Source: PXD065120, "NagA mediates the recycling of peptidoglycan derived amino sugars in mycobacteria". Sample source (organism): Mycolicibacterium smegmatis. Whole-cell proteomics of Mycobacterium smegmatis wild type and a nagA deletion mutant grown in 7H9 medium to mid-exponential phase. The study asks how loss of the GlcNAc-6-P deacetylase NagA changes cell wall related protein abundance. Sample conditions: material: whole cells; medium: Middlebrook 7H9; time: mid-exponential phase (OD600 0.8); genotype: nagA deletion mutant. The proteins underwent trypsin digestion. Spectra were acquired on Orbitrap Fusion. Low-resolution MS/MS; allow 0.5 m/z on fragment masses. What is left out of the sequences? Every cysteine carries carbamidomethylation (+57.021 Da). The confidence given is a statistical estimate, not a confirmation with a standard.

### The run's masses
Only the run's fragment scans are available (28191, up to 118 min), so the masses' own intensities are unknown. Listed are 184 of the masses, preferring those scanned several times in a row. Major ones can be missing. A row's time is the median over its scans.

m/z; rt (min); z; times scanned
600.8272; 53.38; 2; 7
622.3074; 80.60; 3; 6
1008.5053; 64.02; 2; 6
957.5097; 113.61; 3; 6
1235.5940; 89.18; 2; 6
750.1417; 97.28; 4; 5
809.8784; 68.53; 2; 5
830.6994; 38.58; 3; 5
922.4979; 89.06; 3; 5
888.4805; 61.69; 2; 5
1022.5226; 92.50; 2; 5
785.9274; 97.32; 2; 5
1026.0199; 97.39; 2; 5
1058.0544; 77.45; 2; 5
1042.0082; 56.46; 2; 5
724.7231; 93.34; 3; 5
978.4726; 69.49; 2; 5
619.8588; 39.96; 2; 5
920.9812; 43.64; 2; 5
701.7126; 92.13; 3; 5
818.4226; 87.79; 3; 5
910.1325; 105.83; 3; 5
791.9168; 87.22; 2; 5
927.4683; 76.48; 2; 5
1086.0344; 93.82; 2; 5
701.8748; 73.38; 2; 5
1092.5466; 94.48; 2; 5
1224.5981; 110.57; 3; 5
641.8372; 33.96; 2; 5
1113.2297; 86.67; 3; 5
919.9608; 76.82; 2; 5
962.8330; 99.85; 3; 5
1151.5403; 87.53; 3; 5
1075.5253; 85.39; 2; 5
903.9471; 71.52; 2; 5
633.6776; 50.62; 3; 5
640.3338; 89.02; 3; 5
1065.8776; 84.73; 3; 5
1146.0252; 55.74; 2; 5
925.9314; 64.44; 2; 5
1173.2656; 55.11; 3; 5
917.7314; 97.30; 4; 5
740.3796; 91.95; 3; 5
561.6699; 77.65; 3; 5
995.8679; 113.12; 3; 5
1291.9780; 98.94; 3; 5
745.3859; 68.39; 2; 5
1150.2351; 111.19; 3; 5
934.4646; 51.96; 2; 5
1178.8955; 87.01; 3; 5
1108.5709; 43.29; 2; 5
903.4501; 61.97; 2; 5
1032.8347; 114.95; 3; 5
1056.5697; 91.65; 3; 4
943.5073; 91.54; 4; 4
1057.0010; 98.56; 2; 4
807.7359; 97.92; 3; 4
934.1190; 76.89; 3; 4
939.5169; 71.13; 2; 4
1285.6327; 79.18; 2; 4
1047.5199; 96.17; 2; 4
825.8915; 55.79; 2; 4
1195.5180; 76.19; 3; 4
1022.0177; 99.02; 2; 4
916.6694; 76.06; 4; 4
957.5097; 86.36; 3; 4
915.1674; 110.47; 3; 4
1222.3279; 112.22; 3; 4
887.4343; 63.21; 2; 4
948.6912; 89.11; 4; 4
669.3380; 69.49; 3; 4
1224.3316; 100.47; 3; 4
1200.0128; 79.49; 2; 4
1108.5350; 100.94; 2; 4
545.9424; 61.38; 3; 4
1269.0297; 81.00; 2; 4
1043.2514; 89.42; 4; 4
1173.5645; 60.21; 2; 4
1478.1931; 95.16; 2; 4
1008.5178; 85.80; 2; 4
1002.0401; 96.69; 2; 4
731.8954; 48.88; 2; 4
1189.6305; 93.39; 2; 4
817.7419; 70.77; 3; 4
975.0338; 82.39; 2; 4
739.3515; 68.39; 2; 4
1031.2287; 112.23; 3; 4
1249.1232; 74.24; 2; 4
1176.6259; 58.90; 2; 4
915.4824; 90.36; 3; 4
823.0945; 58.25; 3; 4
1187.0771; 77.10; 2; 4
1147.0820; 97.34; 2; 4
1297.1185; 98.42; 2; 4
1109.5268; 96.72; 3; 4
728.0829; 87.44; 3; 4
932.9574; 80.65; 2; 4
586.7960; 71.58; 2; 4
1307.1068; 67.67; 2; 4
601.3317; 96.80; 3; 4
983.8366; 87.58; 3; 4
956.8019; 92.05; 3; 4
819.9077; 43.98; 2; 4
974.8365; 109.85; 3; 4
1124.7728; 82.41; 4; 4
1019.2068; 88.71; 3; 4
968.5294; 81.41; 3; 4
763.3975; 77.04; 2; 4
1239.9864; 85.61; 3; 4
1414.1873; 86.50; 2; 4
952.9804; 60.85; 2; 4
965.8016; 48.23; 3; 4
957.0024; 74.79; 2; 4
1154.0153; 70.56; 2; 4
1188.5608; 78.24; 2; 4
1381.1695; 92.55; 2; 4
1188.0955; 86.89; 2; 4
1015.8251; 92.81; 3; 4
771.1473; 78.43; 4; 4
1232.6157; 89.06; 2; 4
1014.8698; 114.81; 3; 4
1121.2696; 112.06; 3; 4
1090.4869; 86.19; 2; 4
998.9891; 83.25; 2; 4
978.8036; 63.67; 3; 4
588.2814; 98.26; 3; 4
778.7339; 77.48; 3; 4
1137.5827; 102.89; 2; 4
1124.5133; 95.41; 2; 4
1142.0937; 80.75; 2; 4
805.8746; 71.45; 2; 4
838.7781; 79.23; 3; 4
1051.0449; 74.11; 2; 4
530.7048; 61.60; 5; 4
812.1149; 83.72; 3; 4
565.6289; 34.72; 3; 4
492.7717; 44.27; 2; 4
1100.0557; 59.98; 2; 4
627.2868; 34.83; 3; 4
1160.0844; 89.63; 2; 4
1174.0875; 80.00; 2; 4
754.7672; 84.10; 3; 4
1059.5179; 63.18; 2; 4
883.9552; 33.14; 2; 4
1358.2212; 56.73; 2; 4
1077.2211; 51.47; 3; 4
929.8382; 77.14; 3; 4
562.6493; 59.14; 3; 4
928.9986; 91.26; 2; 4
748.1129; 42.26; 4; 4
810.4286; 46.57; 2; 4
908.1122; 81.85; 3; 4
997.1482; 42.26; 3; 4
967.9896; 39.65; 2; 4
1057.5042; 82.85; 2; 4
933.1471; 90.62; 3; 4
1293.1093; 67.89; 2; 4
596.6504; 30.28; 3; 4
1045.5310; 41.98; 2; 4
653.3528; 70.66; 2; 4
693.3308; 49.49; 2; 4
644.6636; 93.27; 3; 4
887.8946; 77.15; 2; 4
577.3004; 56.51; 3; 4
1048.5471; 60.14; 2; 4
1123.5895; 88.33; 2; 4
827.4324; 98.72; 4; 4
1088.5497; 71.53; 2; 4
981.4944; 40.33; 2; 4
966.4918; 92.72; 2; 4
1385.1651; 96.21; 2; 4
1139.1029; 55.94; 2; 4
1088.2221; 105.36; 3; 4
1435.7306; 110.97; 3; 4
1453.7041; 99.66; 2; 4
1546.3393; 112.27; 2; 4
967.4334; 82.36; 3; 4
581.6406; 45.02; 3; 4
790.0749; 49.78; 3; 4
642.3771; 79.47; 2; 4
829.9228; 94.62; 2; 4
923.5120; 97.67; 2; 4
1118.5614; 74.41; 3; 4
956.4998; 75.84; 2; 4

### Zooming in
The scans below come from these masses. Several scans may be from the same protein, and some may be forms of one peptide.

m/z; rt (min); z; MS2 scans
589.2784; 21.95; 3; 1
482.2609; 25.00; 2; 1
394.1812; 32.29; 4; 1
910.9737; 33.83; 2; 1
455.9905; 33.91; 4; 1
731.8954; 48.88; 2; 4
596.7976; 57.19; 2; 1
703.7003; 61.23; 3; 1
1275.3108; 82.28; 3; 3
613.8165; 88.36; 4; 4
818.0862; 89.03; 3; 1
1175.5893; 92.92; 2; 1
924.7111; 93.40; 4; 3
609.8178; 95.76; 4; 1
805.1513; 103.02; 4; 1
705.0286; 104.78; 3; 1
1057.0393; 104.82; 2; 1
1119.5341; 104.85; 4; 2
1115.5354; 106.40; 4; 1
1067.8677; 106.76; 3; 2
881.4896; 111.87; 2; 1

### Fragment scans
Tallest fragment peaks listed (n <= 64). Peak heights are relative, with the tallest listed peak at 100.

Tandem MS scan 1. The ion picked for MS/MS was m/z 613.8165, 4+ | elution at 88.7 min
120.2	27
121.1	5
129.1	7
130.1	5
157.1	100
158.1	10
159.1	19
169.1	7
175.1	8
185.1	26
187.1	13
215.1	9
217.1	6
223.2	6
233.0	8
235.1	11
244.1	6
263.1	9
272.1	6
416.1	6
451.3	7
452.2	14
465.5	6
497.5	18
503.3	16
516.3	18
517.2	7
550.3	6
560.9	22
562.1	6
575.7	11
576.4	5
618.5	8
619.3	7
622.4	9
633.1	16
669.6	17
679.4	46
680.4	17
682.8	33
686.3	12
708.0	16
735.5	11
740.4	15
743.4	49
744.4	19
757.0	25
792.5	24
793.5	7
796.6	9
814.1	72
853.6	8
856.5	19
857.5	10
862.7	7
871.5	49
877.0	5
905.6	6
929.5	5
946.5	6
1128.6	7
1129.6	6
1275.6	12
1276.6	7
Peak assignments: 175.1 is y1 | 272.1 is y2 | 516.3 is y4 | 686.3 is y6 | 743.4 is y7 | 856.5 is y8 | 497.5 is y9++ | 682.8 is y13++ | 853.6 is y16++ | 946.5 is y17++ | 669.6 is y19+++ | 708.0 is y20+++ | 757.0 is y21+++ | 185.1 is b2 | 1128.6 is b11-H2O | 157.1 is a2 or y1-H2O | 120.2 is imm F | 159.1 is imm W | 517.2 is y4 isotope | 744.4 is y7 isotope | 857.5 is y8 isotope | 1129.6 is b11-H2O isotope
Suggested sequence: ALFDGGWDKVGLAEHLGGIPM[Oxidation]PR (prob. 0.99)

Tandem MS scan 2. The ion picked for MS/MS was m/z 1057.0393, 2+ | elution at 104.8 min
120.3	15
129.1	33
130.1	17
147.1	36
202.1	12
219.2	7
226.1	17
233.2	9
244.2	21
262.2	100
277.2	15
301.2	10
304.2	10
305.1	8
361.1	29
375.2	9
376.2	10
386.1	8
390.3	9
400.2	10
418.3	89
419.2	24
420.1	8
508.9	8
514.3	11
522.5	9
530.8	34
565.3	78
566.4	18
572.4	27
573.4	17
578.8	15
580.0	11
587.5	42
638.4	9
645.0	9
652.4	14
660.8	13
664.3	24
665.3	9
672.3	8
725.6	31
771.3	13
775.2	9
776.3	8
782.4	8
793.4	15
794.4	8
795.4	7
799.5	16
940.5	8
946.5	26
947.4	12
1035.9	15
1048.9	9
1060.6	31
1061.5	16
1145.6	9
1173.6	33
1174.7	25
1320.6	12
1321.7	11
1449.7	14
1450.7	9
Peak assignments: 147.1 is y1 | 262.2 is y2 | 361.1 is y3 | 418.3 is y4 | 565.3 is y5 | 664.3 is y6 | 793.4 is y7 | 940.5 is y8 | 202.1 is b2 | 301.2 is b3 | 572.4 is b5 | 799.5 is b7 | 946.5 is b8 | 1060.6 is b9 | 530.8 is b9++ | 1173.6 is b10 | 587.5 is b10++ | 1320.6 is b11 | 1449.7 is b12 | 725.6 is b12++ | 775.2 is b13++ | 129.1 is y1-H2O | 244.2 is y2-H2O | 400.2 is y4-H2O | 782.4 is b7-NH3 | 672.3 is a6 | 1145.6 is a10 | 419.2 is y4 isotope | 566.4 is y5 isotope | 665.3 is y6 isotope | 794.4 is y7 isotope | 947.4 is b8 isotope | 1061.5 is b9 isotope | 1174.7 is b10 isotope | 1321.7 is b11 isotope | 1450.7 is b12 isotope
Suggested sequence: SNVRDQVFNLFEVFGVDK (prob. 0.99)

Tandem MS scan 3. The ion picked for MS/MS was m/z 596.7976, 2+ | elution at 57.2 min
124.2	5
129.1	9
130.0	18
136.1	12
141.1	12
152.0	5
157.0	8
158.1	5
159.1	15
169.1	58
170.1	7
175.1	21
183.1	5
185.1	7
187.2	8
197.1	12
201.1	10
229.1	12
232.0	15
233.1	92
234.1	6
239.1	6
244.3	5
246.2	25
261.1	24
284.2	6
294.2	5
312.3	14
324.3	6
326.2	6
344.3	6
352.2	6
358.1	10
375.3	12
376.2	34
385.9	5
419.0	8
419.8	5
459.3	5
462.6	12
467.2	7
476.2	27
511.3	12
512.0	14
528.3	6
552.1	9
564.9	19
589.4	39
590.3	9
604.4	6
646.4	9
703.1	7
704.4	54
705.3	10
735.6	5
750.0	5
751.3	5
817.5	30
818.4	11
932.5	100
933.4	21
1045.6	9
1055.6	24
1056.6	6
Peak assignments: 175.1 is y1 | 246.2 is y2 | 375.3 is y3 | 476.2 is y4 | 589.4 is y5 | 704.4 is y6 | 817.5 is y7 | 932.5 is y8 | 1045.6 is y9 | 261.1 is b2 | 376.2 is b3 | 604.4 is b5 | 818.4 is b7 | 157.0 is y1-H2O | 229.1 is y2-NH3 | 459.3 is y4-NH3 | 233.1 is a2 | 358.1 is b3-H2O or y3-NH3 | 590.3 is y5 isotope | 705.3 is y6 isotope | 933.4 is y8 isotope
Suggested sequence: M[Oxidation]IDIDLTEAR (prob. 0.99)

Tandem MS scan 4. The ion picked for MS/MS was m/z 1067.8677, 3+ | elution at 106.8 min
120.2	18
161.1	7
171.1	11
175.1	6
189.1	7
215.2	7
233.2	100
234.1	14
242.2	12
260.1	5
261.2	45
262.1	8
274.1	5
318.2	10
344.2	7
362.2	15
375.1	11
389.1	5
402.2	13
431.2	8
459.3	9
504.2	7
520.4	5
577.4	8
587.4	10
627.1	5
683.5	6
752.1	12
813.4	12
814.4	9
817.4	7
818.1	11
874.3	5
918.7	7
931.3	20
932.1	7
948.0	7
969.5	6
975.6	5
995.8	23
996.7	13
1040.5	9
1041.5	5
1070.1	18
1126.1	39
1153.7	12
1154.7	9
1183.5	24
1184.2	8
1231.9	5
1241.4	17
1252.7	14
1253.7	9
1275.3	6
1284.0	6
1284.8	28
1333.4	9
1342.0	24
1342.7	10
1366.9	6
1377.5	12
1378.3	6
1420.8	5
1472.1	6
Peak assignments: 402.2 is y4 | 459.3 is y5 | 587.4 is y7 | 813.4 is y9 | 969.5 is y10 | 1040.5 is y11 | 1153.7 is y12 | 1252.7 is y13 | 683.5 is y14++ | 752.1 is y15++ | 817.4 is y16++ | 931.3 is y18++ | 995.8 is y19++ | 1183.5 is y22++ | 1284.0 is y24++ | 1342.0 is y25++ | 1377.5 is y26++ | 1420.8 is y27++ | 261.2 is b2 | 362.2 is b3 | 520.4 is b5 | 318.2 is b6++ | 975.6 is b17++ | 1275.3 is y24-H2O++ | 344.2 is b3-H2O | 431.2 is b4-H2O | 233.2 is a2 | 1041.5 is y11 isotope | 1154.7 is y12 isotope | 1253.7 is y13 isotope
Suggested sequence: FITSADSDDLFENIMHLVLARPEGAGPGTK (prob. 0.99)

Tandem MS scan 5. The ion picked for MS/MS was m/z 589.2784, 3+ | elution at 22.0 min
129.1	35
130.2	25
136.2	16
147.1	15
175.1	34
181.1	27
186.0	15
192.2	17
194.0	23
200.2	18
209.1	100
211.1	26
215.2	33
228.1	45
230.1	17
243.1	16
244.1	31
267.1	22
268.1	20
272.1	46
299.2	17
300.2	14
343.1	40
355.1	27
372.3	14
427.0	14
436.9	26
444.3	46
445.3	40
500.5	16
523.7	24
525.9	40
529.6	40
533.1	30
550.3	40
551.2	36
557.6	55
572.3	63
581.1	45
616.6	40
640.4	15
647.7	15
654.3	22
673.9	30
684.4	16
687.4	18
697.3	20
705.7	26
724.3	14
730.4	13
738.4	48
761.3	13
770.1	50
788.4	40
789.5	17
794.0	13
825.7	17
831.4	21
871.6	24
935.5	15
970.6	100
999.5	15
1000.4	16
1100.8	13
Peak assignments: 175.1 is y1 | 272.1 is y2 | 343.1 is y3 | 444.3 is y4 | 572.3 is y5 | 687.4 is y6 | 788.4 is y7 | 935.5 is y8 | 705.7 is y12++ | 770.1 is y14++ | 228.1 is b2 | 831.4 is b8 | 211.1 is b2-NH3 | 267.1 is b3-H2O | 200.2 is a2 | 789.5 is y7 isotope
Suggested sequence: VQGADMTQM[Oxidation]TDKTAPR (prob. 0.90); alternatively VQGADM[Oxidation]TQMTDKTAPR (prob. 0.10)
The peaks do not settle the modification site.

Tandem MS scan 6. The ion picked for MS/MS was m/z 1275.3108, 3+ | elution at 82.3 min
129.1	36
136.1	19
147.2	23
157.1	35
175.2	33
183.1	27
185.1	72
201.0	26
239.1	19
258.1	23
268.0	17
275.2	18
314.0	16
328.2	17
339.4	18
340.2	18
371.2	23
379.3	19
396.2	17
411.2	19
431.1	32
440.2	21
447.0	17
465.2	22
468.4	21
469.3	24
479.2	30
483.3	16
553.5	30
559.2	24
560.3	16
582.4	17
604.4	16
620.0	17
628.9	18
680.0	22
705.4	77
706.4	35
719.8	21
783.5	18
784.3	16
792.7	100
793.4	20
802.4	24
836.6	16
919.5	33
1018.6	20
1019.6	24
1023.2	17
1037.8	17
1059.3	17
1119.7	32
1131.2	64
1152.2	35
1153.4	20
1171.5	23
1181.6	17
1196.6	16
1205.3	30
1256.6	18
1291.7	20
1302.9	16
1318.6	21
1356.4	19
Peak assignments: 147.2 is y1 | 275.2 is y2 | 479.2 is y4 | 705.4 is y6 | 919.5 is y8 | 1018.6 is y9 | 1256.6 is y11 | 628.9 is y11++ | 792.7 is y14++ | 1205.3 is y21++ | 1152.2 is y31+++ | 185.1 is b2 | 314.0 is b3 | 371.2 is b4 | 129.1 is y1-H2O | 258.1 is y2-NH3 | 157.1 is a2 | 1119.7 is y10 or y30+++ | 706.4 is y6 isotope
Suggested sequence: LAEGPIAESFVEGDRNPPVFDPETHTVTLPEGFKK (prob. 0.90)

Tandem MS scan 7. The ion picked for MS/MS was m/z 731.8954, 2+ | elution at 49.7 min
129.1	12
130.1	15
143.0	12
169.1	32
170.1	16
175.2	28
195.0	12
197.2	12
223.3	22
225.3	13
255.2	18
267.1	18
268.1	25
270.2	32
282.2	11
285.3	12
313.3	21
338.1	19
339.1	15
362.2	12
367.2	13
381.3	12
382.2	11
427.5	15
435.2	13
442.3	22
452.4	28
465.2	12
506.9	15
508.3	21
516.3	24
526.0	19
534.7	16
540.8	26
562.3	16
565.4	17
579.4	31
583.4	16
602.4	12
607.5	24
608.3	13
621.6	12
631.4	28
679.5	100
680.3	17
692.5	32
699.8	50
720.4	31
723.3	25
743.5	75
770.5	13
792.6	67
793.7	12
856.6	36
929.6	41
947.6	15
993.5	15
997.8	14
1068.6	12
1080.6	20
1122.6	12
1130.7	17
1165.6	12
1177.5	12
Relative to scan 1, the neutral mass is about 989.46 Da lighter. The peaks in common include scan 1's y1, y4, y7 and y8.
Peak assignments: 175.2 is y1 | 516.3 is y4 | 743.5 is y7 | 856.6 is y8 | 993.5 is y9 | 1122.6 is y10 | 270.2 is b3 | 607.5 is b6 | 720.4 is b7 | 947.6 is b10 | 255.2 is y2-NH3 | 452.4 is b5-H2O | 929.6 is b10-H2O | 129.1 is a2 | 313.3 is a4 | 442.3 is a5 | 579.4 is a6
Suggested sequence: VGLAEHLGGIPM[Oxidation]PR (prob. 0.99)

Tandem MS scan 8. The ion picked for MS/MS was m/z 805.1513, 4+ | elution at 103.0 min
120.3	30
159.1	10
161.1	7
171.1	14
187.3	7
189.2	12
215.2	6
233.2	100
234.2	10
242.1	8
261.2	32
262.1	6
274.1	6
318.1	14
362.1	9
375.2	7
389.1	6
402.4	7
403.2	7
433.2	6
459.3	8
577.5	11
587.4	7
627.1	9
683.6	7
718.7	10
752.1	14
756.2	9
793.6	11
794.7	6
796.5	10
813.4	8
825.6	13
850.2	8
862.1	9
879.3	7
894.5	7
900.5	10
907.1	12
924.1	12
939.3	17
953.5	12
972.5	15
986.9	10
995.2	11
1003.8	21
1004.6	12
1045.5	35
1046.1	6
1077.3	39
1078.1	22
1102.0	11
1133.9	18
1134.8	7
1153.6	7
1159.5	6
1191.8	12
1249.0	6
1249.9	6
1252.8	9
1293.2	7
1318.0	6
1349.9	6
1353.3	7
Against scan 4, this peptide measures about 15.99 Da heavier. The peaks in common include that scan's y4, y5, y7, y9, y12, y13, y14++ and y15++. Shifted by that mass, divided by the ion's charge: scan 4's y16++ to 825.6, y18++ to 939.3, y19++ to 1003.8, y25++ to 1349.9.
Peak assignments: 402.4 is y4 | 459.3 is y5 | 587.4 is y7 | 813.4 is y9 | 1153.6 is y12 | 577.5 is y12++ | 1252.8 is y13 | 627.1 is y13++ | 683.6 is y14++ | 752.1 is y15++ | 825.6 is y16++ | 939.3 is y18++ | 1003.8 is y19++ | 1077.3 is y20++ | 718.7 is y20+++ | 1133.9 is y21++ | 756.2 is y21+++ | 1249.0 is y23++ | 862.1 is y24+++ | 1349.9 is y25++ | 900.5 is y25+++ | 924.1 is y26+++ | 986.9 is y28+++ | 261.2 is b2 | 362.1 is b3 | 233.2 is a2 | 796.5 is y9-NH3 or b21-H2O+++
Suggested sequence: FITSADSDDLFENIM[Oxidation]HLVLARPEGAGPGTK (prob. 0.99)

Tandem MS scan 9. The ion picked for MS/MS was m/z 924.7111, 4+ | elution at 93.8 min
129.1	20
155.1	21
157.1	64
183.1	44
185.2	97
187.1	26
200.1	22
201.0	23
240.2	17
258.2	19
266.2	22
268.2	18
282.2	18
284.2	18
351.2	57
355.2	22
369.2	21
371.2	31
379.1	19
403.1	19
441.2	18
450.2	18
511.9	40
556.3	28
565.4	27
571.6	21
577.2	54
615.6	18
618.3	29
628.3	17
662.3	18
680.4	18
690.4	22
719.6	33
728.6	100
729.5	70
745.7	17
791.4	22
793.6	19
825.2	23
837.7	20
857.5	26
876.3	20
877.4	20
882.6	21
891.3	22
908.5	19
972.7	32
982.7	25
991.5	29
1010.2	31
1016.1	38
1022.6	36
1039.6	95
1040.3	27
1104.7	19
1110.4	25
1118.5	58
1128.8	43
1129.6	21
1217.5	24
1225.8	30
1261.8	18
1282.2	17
Compared with scan 6, this peptide measures about 128.10 Da lighter. Recurring here: that scan's b2 and b4. Moved by the same mass, divided by the ion's charge: scan 6's y4 to 351.2 (y3 here), y6 to 577.2 (y5 here), y8 to 791.4 (y7 here), y11 to 1128.8 (y10 here), y14++ to 728.6 (y13++ here).
Peak assignments: 351.2 is y3 | 577.2 is y5 | 690.4 is y6 | 791.4 is y7 | 991.5 is y9 | 1128.8 is y10 | 615.6 is y11++ | 728.6 is y13++ | 972.7 is y26+++ | 1039.6 is y28+++ | 185.2 is b2 | 371.2 is b4 | 129.1 is y1-H2O | 450.2 is b5-H2O | 157.1 is a2 | 1129.6 is y10 isotope
Suggested sequence: LAEGPIAESFVEGDRNPPVFDPETHTVTLPEGFK (prob. 0.90)

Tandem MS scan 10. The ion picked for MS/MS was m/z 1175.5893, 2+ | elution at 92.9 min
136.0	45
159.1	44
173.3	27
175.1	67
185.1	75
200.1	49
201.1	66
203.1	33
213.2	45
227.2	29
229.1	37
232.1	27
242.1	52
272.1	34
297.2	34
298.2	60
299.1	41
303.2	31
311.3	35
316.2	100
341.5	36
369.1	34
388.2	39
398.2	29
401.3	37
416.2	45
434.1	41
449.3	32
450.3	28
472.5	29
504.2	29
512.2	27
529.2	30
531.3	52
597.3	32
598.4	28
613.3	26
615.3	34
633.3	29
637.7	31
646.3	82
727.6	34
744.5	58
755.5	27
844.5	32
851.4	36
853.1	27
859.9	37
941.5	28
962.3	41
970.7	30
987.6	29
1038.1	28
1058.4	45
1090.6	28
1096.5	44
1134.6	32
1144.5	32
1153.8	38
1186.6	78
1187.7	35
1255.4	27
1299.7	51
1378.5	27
Peak assignments: 303.2 is y2 | 450.3 is y3 | 597.3 is y4 | 744.5 is y5 | 987.6 is y7 | 1058.4 is y8 | 1186.6 is y9 | 1299.7 is y10 | 229.1 is b2 | 316.2 is b3 | 298.2 is b3-H2O | 201.1 is a2 | 851.4 is a8 | 136.0 is imm Y | 1187.7 is y9 isotope
Suggested sequence: IDSLYEGTTAIQAQDFFFRK (prob. 0.99)

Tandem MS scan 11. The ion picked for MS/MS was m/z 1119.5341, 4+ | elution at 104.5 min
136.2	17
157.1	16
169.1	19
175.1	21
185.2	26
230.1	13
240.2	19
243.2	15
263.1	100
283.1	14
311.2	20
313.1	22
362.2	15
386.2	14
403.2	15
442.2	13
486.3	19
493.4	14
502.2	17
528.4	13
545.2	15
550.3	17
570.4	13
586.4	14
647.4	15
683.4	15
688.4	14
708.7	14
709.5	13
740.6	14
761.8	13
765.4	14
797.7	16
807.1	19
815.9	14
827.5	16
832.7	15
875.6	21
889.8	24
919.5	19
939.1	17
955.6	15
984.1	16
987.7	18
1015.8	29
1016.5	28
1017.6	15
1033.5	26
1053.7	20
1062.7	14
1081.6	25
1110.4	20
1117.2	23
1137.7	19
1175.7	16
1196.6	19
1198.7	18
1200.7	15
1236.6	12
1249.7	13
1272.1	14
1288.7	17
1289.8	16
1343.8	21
Peak assignments: 403.2 is y3 | 647.4 is y5 | 919.5 is y8 | 1033.5 is y9 | 1196.6 is y10 | 1343.8 is y11 | 939.1 is y16++ | 987.7 is y17++ | 1081.6 is y19++ | 1117.2 is y20++ | 1198.7 is y21++ | 1272.1 is y22++ | 185.2 is b2 | 313.1 is b3 | 570.4 is b5 | 683.4 is b6 | 1062.7 is b9 | 1175.7 is b10 | 1288.7 is b11 | 386.2 is y3-NH3 | 157.1 is a2 or b3++ | 136.2 is imm Y | 1289.8 is b11 isotope
Suggested sequence: ALQWALIEHILGANPAAYM[Oxidation]YAMGPGM[Oxidation]SEIFYNNGTDEQKK (prob. 0.85); alternatively ALQWALIEHILGANPAAYMYAM[Oxidation]GPGM[Oxidation]SEIFYNNGTDEQKK (prob. 0.10); alternatively ALQWALIEHILGANPAAYM[Oxidation]YAM[Oxidation]GPGMSEIFYNNGTDEQKK (prob. 0.05)
The peaks do not settle the modification site.

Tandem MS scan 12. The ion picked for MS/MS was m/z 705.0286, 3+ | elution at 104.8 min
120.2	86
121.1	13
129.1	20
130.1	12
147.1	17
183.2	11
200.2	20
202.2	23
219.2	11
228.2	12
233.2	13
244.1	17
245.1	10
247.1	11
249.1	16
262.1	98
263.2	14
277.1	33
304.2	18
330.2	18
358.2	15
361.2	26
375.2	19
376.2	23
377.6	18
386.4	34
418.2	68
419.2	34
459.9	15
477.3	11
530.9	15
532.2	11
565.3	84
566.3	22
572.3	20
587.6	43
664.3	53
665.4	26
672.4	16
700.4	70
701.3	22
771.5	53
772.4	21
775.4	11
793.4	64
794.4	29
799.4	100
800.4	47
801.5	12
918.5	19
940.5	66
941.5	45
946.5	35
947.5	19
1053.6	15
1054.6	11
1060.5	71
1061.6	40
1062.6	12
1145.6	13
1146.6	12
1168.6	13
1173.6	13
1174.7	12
The same neutral mass as scan 2, in a different charge state and at about the same time. Recurring here: that scan's y1, y2, y3, y4, y5, y6, y7 and y8.
Peak assignments: 147.1 is y1 | 262.1 is y2 | 361.2 is y3 | 418.2 is y4 | 565.3 is y5 | 664.3 is y6 | 793.4 is y7 | 940.5 is y8 | 1053.6 is y9 | 771.5 is y13++ | 202.2 is b2 | 572.3 is b5 | 700.4 is b6 | 799.4 is b7 | 946.5 is b8 | 1060.5 is b9 | 530.9 is b9++ | 1173.6 is b10 | 587.6 is b10++ | 129.1 is y1-H2O | 244.1 is y2-H2O | 918.5 is a8 | 120.2 is imm F | 566.3 is y5 isotope | 665.4 is y6 isotope | 701.3 is b6 isotope | 794.4 is y7 isotope | 800.4 is b7 isotope | 941.5 is y8 isotope | 947.5 is b8 isotope | 1054.6 is y9 isotope | 1061.6 is b9 isotope
Suggested sequence: SNVRDQVFNLFEVFGVDK (prob. 0.99)

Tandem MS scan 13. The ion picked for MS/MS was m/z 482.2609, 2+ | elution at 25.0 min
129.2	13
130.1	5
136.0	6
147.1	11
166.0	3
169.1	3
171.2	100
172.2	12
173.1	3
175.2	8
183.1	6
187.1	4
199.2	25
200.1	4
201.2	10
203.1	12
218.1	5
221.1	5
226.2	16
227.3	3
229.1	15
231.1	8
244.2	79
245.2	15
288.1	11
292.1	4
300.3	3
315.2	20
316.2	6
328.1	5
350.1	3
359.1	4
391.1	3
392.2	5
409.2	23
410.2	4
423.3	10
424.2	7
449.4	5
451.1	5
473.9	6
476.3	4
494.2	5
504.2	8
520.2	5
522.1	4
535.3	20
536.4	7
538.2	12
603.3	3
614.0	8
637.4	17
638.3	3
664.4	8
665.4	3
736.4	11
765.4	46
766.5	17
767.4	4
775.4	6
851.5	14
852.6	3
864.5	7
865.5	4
Peak assignments: 147.1 is y1 | 244.2 is y2 | 315.2 is y3 | 535.3 is y5 | 664.4 is y6 | 765.4 is y7 | 864.5 is y8 | 199.2 is b2 | 300.3 is b3 | 129.2 is y1-H2O | 226.2 is y2-H2O | 171.2 is a2 | 136.0 is imm Y | 536.4 is y5 isotope | 665.4 is y6 isotope | 766.5 is y7 isotope | 865.5 is y8 isotope
Suggested sequence: VVTEGYAPK (prob. 0.99)

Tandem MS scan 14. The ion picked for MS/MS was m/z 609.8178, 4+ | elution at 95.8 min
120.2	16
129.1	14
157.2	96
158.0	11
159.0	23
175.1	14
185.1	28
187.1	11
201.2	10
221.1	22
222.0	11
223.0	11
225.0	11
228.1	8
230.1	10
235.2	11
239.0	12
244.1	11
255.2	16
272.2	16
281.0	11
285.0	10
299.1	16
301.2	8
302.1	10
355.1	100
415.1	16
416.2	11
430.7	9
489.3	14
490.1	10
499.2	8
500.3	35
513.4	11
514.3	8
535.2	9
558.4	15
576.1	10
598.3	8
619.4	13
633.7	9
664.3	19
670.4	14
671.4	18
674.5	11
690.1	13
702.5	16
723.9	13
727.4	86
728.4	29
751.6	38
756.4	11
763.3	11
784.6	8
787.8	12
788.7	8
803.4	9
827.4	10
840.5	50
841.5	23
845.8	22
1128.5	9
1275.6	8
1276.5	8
Against scan 1, this peptide measures about 15.99 Da lighter. Shared peaks include scan 1's b2, y1 and y2. Shifted by that mass, divided by the ion's charge: scan 1's y4 to 500.3, y6 to 670.4, y7 to 727.4, y8 to 840.5, y9++ to 489.3.
Peak assignments: 175.1 is y1 | 272.2 is y2 | 500.3 is y4 | 670.4 is y6 | 727.4 is y7 | 840.5 is y8 | 489.3 is y9++ | 674.5 is y13++ | 723.9 is y14++ | 845.8 is y16++ | 664.3 is y19+++ | 702.5 is y20+++ | 751.6 is y21+++ | 185.1 is b2 | 255.2 is y2-NH3 | 1128.5 is b11-H2O | 157.2 is a2 or y1-H2O | 120.2 is imm F | 159.0 is imm W | 728.4 is y7 isotope | 841.5 is y8 isotope
Suggested sequence: ALFDGGWDKVGLAEHLGGIPMPR (prob. 0.99)

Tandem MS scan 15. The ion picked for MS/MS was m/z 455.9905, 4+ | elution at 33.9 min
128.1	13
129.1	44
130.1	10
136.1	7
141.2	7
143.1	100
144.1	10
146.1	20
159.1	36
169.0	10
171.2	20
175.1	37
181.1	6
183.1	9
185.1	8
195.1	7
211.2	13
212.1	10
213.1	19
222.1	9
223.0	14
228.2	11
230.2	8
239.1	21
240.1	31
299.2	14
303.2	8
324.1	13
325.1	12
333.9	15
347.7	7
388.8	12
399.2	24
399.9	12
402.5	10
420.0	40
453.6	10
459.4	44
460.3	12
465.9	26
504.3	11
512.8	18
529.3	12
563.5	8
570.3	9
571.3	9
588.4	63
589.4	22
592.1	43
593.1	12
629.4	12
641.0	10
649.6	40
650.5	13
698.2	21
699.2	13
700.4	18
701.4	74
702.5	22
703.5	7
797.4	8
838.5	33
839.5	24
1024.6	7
Peak assignments: 175.1 is y1 | 303.2 is y2 | 459.4 is y4 | 230.2 is y4++ | 588.4 is y5 | 701.4 is y6 | 838.5 is y7 | 420.0 is y7++ | 1024.6 is y8 | 512.8 is y8++ | 563.5 is y9++ | 592.1 is y10++ | 649.6 is y11++ | 698.2 is y12++ | 465.9 is y12+++ | 171.2 is b2 | 299.2 is b3 | 797.4 is b8 | 399.2 is b8++ | 570.3 is y5-H2O | 571.3 is y5-NH3 | 143.1 is a2 | 159.1 is imm W | 460.3 is y4 isotope | 589.4 is y5 isotope | 702.5 is y6 isotope
Suggested sequence: AVQQPDGTWHIEGVKR (prob. 0.99)

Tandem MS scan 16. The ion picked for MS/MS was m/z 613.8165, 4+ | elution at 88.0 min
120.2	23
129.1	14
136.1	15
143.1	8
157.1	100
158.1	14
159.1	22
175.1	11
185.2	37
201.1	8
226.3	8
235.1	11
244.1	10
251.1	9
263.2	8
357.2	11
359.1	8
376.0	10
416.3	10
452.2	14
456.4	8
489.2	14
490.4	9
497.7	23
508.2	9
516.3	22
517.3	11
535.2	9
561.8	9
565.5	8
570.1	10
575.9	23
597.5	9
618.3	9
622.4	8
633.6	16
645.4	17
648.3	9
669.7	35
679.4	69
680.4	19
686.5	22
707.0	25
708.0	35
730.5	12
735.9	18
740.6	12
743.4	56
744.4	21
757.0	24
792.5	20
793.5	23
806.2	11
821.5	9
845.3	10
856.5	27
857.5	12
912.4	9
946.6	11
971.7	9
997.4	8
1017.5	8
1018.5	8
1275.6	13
The same precursor as scan 1. The peaks in common include scan 1's y4, y6, y7, y8, y17++, y19+++, y20+++ and y21+++.
Peak assignments: 175.1 is y1 | 516.3 is y4 | 686.5 is y6 | 743.4 is y7 | 856.5 is y8 | 561.8 is y10++ | 597.5 is y11++ | 946.6 is y17++ | 669.7 is y19+++ | 708.0 is y20+++ | 757.0 is y21+++ | 185.2 is b2 | 730.5 is b14++ | 912.4 is b18++ | 1017.5 is b20++ | 157.1 is a2 or y1-H2O | 120.2 is imm F | 159.1 is imm W | 744.4 is y7 isotope | 857.5 is y8 isotope
Suggested sequence: ALFDGGWDKVGLAEHLGGIPM[Oxidation]PR (prob. 0.99)

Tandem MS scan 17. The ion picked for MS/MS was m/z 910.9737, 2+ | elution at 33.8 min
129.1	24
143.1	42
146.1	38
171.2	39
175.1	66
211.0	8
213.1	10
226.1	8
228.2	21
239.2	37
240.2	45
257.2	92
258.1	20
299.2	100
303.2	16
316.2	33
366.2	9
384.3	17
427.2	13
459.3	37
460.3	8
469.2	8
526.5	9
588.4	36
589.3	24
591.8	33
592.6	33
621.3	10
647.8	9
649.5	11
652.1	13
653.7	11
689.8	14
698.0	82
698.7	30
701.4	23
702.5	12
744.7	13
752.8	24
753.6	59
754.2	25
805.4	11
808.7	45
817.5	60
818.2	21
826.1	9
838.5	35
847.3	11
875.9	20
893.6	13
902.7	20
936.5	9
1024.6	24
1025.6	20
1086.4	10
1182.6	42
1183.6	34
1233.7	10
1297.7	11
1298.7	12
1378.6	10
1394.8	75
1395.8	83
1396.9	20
Same neutral mass as scan 15, at another charge and at about the same time. The peaks in common include scan 15's y4, y5, y6, y7, y8, y10++, y11++ and y12++.
Peak assignments: 175.1 is y1 | 303.2 is y2 | 459.3 is y4 | 588.4 is y5 | 701.4 is y6 | 838.5 is y7 | 1024.6 is y8 | 1182.6 is y10 | 591.8 is y10++ | 1297.7 is y11 | 649.5 is y11++ | 1394.8 is y12 | 698.0 is y12++ | 826.1 is y14++ | 171.2 is b2 | 299.2 is b3 | 427.2 is b4 | 1233.7 is b11 | 384.3 is y3-H2O | 621.3 is b6-H2O | 143.1 is a2 | 460.3 is y4 isotope | 702.5 is y6 isotope | 1025.6 is y8 isotope | 1183.6 is y10 isotope
Suggested sequence: AVQQPDGTWHIEGVKR (prob. 0.99)

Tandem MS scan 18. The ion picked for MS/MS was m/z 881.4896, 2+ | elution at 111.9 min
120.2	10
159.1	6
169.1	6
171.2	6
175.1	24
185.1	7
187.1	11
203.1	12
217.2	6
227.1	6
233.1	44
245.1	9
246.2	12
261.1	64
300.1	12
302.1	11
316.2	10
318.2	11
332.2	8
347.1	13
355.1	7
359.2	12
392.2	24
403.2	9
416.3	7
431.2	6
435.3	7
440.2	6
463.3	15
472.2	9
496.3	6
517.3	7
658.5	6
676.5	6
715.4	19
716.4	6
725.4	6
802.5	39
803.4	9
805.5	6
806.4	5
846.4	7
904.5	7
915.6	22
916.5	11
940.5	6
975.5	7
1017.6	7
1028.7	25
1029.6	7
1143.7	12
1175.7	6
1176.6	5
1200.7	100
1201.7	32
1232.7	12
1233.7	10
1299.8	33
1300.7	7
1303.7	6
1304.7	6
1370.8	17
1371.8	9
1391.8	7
Peak assignments: 175.1 is y1 | 246.2 is y2 | 359.2 is y3 | 472.2 is y4 | 658.5 is y5 | 715.4 is y6 | 802.5 is y7 | 915.6 is y8 | 1028.7 is y9 | 1143.7 is y10 | 1200.7 is y11 | 1299.8 is y12 | 1370.8 is y13 | 261.1 is b2 | 392.2 is b3 | 463.3 is b4 | 233.1 is a2 | 435.3 is a4 | 159.1 is imm W | 803.4 is y7 isotope | 916.5 is y8 isotope | 1201.7 is y11 isotope | 1300.7 is y12 isotope | 1371.8 is y13 isotope
Suggested sequence: FLMAVGDLLSGWLLAR (prob. 0.99)

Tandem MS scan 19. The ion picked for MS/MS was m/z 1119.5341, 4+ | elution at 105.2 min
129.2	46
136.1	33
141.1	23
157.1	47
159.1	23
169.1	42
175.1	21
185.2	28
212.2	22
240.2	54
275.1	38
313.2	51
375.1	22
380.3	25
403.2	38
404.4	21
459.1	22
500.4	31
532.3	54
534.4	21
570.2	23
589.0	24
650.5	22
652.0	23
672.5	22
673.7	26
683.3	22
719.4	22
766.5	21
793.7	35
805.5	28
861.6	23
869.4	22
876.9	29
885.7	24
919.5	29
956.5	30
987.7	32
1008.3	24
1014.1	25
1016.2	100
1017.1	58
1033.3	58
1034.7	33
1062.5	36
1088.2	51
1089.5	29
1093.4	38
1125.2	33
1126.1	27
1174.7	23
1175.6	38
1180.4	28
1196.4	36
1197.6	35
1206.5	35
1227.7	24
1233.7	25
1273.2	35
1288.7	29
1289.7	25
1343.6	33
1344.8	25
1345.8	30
The same precursor as scan 11. A modification may sit on another residue here, which would move the fragments between the two sites. Shared peaks include that scan's b9, b10, b11, y3, y8, y9, y10 and y11.
Peak assignments: 275.1 is y2 | 403.2 is y3 | 532.3 is y4 | 375.1 is y6++ | 919.5 is y8 | 1033.3 is y9 | 1196.4 is y10 | 1343.6 is y11 | 672.5 is y11++ | 1125.2 is y20++ | 1206.5 is y21++ | 185.2 is b2 | 313.2 is b3 | 570.2 is b5 | 683.3 is b6 | 1062.5 is b9 | 1175.6 is b10 | 1288.7 is b11 | 1345.8 is b12 | 885.7 is b17++ | 157.1 is a2 | 805.5 is y7 or b15-H2O++ | 136.1 is imm Y | 159.1 is imm W | 1289.7 is b11 isotope | 1344.8 is y11 isotope
Suggested sequence: ALQWALIEHILGANPAAYMYAM[Oxidation]GPGM[Oxidation]SEIFYNNGTDEQKK (prob. 0.95)

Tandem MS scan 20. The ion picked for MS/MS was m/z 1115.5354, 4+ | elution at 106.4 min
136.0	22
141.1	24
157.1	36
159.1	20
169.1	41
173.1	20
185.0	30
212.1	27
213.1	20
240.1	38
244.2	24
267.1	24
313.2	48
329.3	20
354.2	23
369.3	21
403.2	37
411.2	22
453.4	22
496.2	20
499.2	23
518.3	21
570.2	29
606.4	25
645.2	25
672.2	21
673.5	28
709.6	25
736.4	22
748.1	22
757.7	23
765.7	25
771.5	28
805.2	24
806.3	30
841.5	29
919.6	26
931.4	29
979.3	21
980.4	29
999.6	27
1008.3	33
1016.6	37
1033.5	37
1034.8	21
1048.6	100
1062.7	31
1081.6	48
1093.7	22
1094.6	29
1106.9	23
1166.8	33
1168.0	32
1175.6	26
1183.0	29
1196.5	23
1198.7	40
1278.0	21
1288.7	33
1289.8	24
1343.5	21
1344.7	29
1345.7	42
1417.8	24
Against scan 11, this peptide measures about 15.99 Da lighter. Recurring here: that scan's b10, b11, y3, y9, y10, y11, y19++ and y21++.
Peak assignments: 403.2 is y3 | 1033.5 is y9 | 1196.5 is y10 | 1343.5 is y11 | 1081.6 is y19++ | 1198.7 is y21++ | 185.0 is b2 | 313.2 is b3 | 499.2 is b4 | 570.2 is b5 | 1062.7 is b9 | 1175.6 is b10 | 1288.7 is b11 | 673.5 is b12++ | 157.1 is a2 | 1345.7 is b12 or y23++ | 136.0 is imm Y | 159.1 is imm W | 1289.8 is b11 isotope
Suggested sequence: ALQWALIEHILGANPAAYMYAM[Oxidation]GPGMSEIFYNNGTDEQKK (prob. 0.80); alternatively ALQWALIEHILGANPAAYMYAMGPGM[Oxidation]SEIFYNNGTDEQKK (prob. 0.15); alternatively ALQWALIEHILGANPAAYM[Oxidation]YAMGPGMSEIFYNNGTDEQKK (prob. 0.05)
The peaks do not settle the modification site.

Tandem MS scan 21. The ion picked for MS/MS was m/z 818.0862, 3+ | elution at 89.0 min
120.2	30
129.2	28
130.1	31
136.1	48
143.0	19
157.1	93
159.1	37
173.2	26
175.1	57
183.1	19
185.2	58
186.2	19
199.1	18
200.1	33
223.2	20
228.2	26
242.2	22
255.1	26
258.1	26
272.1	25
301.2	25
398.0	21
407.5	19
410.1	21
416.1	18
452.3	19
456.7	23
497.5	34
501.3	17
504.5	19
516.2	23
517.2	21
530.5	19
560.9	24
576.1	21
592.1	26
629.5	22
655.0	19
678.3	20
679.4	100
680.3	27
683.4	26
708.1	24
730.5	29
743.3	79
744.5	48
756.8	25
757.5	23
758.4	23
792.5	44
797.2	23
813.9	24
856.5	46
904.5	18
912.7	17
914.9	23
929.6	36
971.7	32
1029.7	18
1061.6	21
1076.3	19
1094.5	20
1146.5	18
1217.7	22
Same neutral mass as scan 1, in a different charge state and at about the same time. Shared peaks include scan 1's b2, y1, y2, y4, y7, y8 and y9++.
Peak assignments: 175.1 is y1 | 272.1 is y2 | 516.2 is y4 | 629.5 is y5 | 743.3 is y7 | 856.5 is y8 | 497.5 is y9++ | 185.2 is b2 | 1146.5 is b11 | 730.5 is b14++ | 912.7 is b18++ | 255.1 is y2-NH3 | 157.1 is a2 or y1-H2O | 120.2 is imm F | 159.1 is imm W | 744.5 is y7 isotope
Suggested sequence: ALFDGGWDKVGLAEHLGGIPM[Oxidation]PR (prob. 0.99)

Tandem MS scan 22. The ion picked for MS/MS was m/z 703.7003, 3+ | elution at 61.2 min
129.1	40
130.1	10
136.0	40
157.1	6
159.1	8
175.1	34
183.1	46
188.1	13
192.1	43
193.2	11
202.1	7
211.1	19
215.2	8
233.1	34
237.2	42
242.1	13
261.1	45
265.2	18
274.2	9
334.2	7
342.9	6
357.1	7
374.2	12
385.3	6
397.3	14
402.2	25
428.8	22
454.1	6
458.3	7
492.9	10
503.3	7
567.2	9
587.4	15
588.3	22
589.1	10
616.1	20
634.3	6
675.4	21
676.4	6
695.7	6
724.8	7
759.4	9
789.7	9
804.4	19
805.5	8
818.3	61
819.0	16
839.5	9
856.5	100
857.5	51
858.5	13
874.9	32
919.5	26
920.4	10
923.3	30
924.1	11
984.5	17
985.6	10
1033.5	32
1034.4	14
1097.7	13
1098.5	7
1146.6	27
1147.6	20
Peak assignments: 175.1 is y1 | 274.2 is y2 | 458.3 is y4 | 587.4 is y5 | 759.4 is y7 | 856.5 is y8 | 428.8 is y8++ | 984.5 is y9 | 492.9 is y9++ | 1097.7 is y10 | 724.8 is y13++ | 789.7 is y14++ | 818.3 is y15++ | 874.9 is y16++ | 923.3 is y17++ | 265.2 is b2 | 157.1 is y1-H2O | 839.5 is y8-NH3 | 237.2 is a2 | 334.2 is a3 | 136.0 is imm Y | 857.5 is y8 isotope | 985.6 is y9 isotope | 1098.5 is y10 isotope
Suggested sequence: YTPLGESTYLKPGDEAIVR (prob. 0.99)

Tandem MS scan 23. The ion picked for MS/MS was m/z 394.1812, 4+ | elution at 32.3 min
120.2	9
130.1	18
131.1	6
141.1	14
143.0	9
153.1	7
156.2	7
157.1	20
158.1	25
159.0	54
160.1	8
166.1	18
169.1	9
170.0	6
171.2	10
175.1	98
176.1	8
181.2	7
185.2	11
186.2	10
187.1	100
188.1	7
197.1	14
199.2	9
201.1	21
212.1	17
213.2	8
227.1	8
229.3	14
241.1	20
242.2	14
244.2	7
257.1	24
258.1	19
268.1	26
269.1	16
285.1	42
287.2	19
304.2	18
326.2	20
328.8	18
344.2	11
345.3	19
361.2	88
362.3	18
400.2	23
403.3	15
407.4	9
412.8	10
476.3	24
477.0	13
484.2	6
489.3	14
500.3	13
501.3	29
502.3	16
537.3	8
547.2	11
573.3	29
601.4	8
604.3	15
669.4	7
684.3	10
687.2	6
Peak assignments: 175.1 is y1 | 304.2 is y2 | 361.2 is y3 | 181.2 is y3++ | 285.1 is b2 | 143.0 is b2++ | 547.2 is b4 | 684.3 is b5 | 407.4 is b6++ | 157.1 is y1-H2O | 287.2 is y2-NH3 | 257.1 is a2 | 362.3 is y3 isotope
Suggested sequence: FHFDHETGEIGER (prob. 0.99)

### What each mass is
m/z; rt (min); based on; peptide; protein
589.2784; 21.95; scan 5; VQGADMTQM[Oxidation]TDKTAPR (site uncertain); fadE5
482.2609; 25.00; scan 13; VVTEGYAPK; Uncharacterized protein (I7FMW9)
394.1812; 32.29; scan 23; FHFDHETGEIGER; fadE5
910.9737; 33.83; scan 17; AVQQPDGTWHIEGVKR; fadE5
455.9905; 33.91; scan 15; AVQQPDGTWHIEGVKR; fadE5
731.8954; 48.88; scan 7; VGLAEHLGGIPM[Oxidation]PR; fadE5
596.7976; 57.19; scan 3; M[Oxidation]IDIDLTEAR; Uncharacterized protein (I7FMW9)
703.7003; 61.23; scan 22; YTPLGESTYLKPGDEAIVR; Uncharacterized protein (I7FMW9)
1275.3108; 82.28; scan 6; LAEGPIAESFVEGDRNPPVFDPETHTVTLPEGFKK; fadE5
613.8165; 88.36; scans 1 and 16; ALFDGGWDKVGLAEHLGGIPM[Oxidation]PR; fadE5
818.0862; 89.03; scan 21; ALFDGGWDKVGLAEHLGGIPM[Oxidation]PR; fadE5
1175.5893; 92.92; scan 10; IDSLYEGTTAIQAQDFFFRK; fadE5
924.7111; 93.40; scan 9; LAEGPIAESFVEGDRNPPVFDPETHTVTLPEGFK; fadE5
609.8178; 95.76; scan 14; ALFDGGWDKVGLAEHLGGIPMPR; fadE5
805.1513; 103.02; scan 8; FITSADSDDLFENIM[Oxidation]HLVLARPEGAGPGTK; fadE5
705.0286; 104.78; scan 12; SNVRDQVFNLFEVFGVDK; fadE5
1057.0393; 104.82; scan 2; SNVRDQVFNLFEVFGVDK; fadE5
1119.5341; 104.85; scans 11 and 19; ALQWALIEHILGANPAAYMYAM[Oxidation]GPGM[Oxidation]SEIFYNNGTDEQKK; fadE5
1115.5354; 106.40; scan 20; ALQWALIEHILGANPAAYMYAM[Oxidation]GPGMSEIFYNNGTDEQKK (site uncertain); fadE5
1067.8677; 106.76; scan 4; FITSADSDDLFENIMHLVLARPEGAGPGTK; fadE5
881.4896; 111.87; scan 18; FLMAVGDLLSGWLLAR; fadE5

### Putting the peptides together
- Scans 1, 2, 4, 5, 6, 7, 8, 9, 10, 11, 12, 14, 15, 16, 17, 18, 19, 20, 21 and 23: 12 peptides of Broad-specificity linear acyl-CoA dehydrogenase FadE5 (fadE5, Q3L887). These scans cover residues 6-23, 48-82, 86-148, 180-225, 235-247, 327-342, 442-461 and 535-550 of its 611 residues.
- Scans 3, 13 and 22: 3 peptides of Uncharacterized protein (MSMEI_6244, I7FMW9). These scans cover residues 1-10, 37-45 and 235-253 of its 272 residues.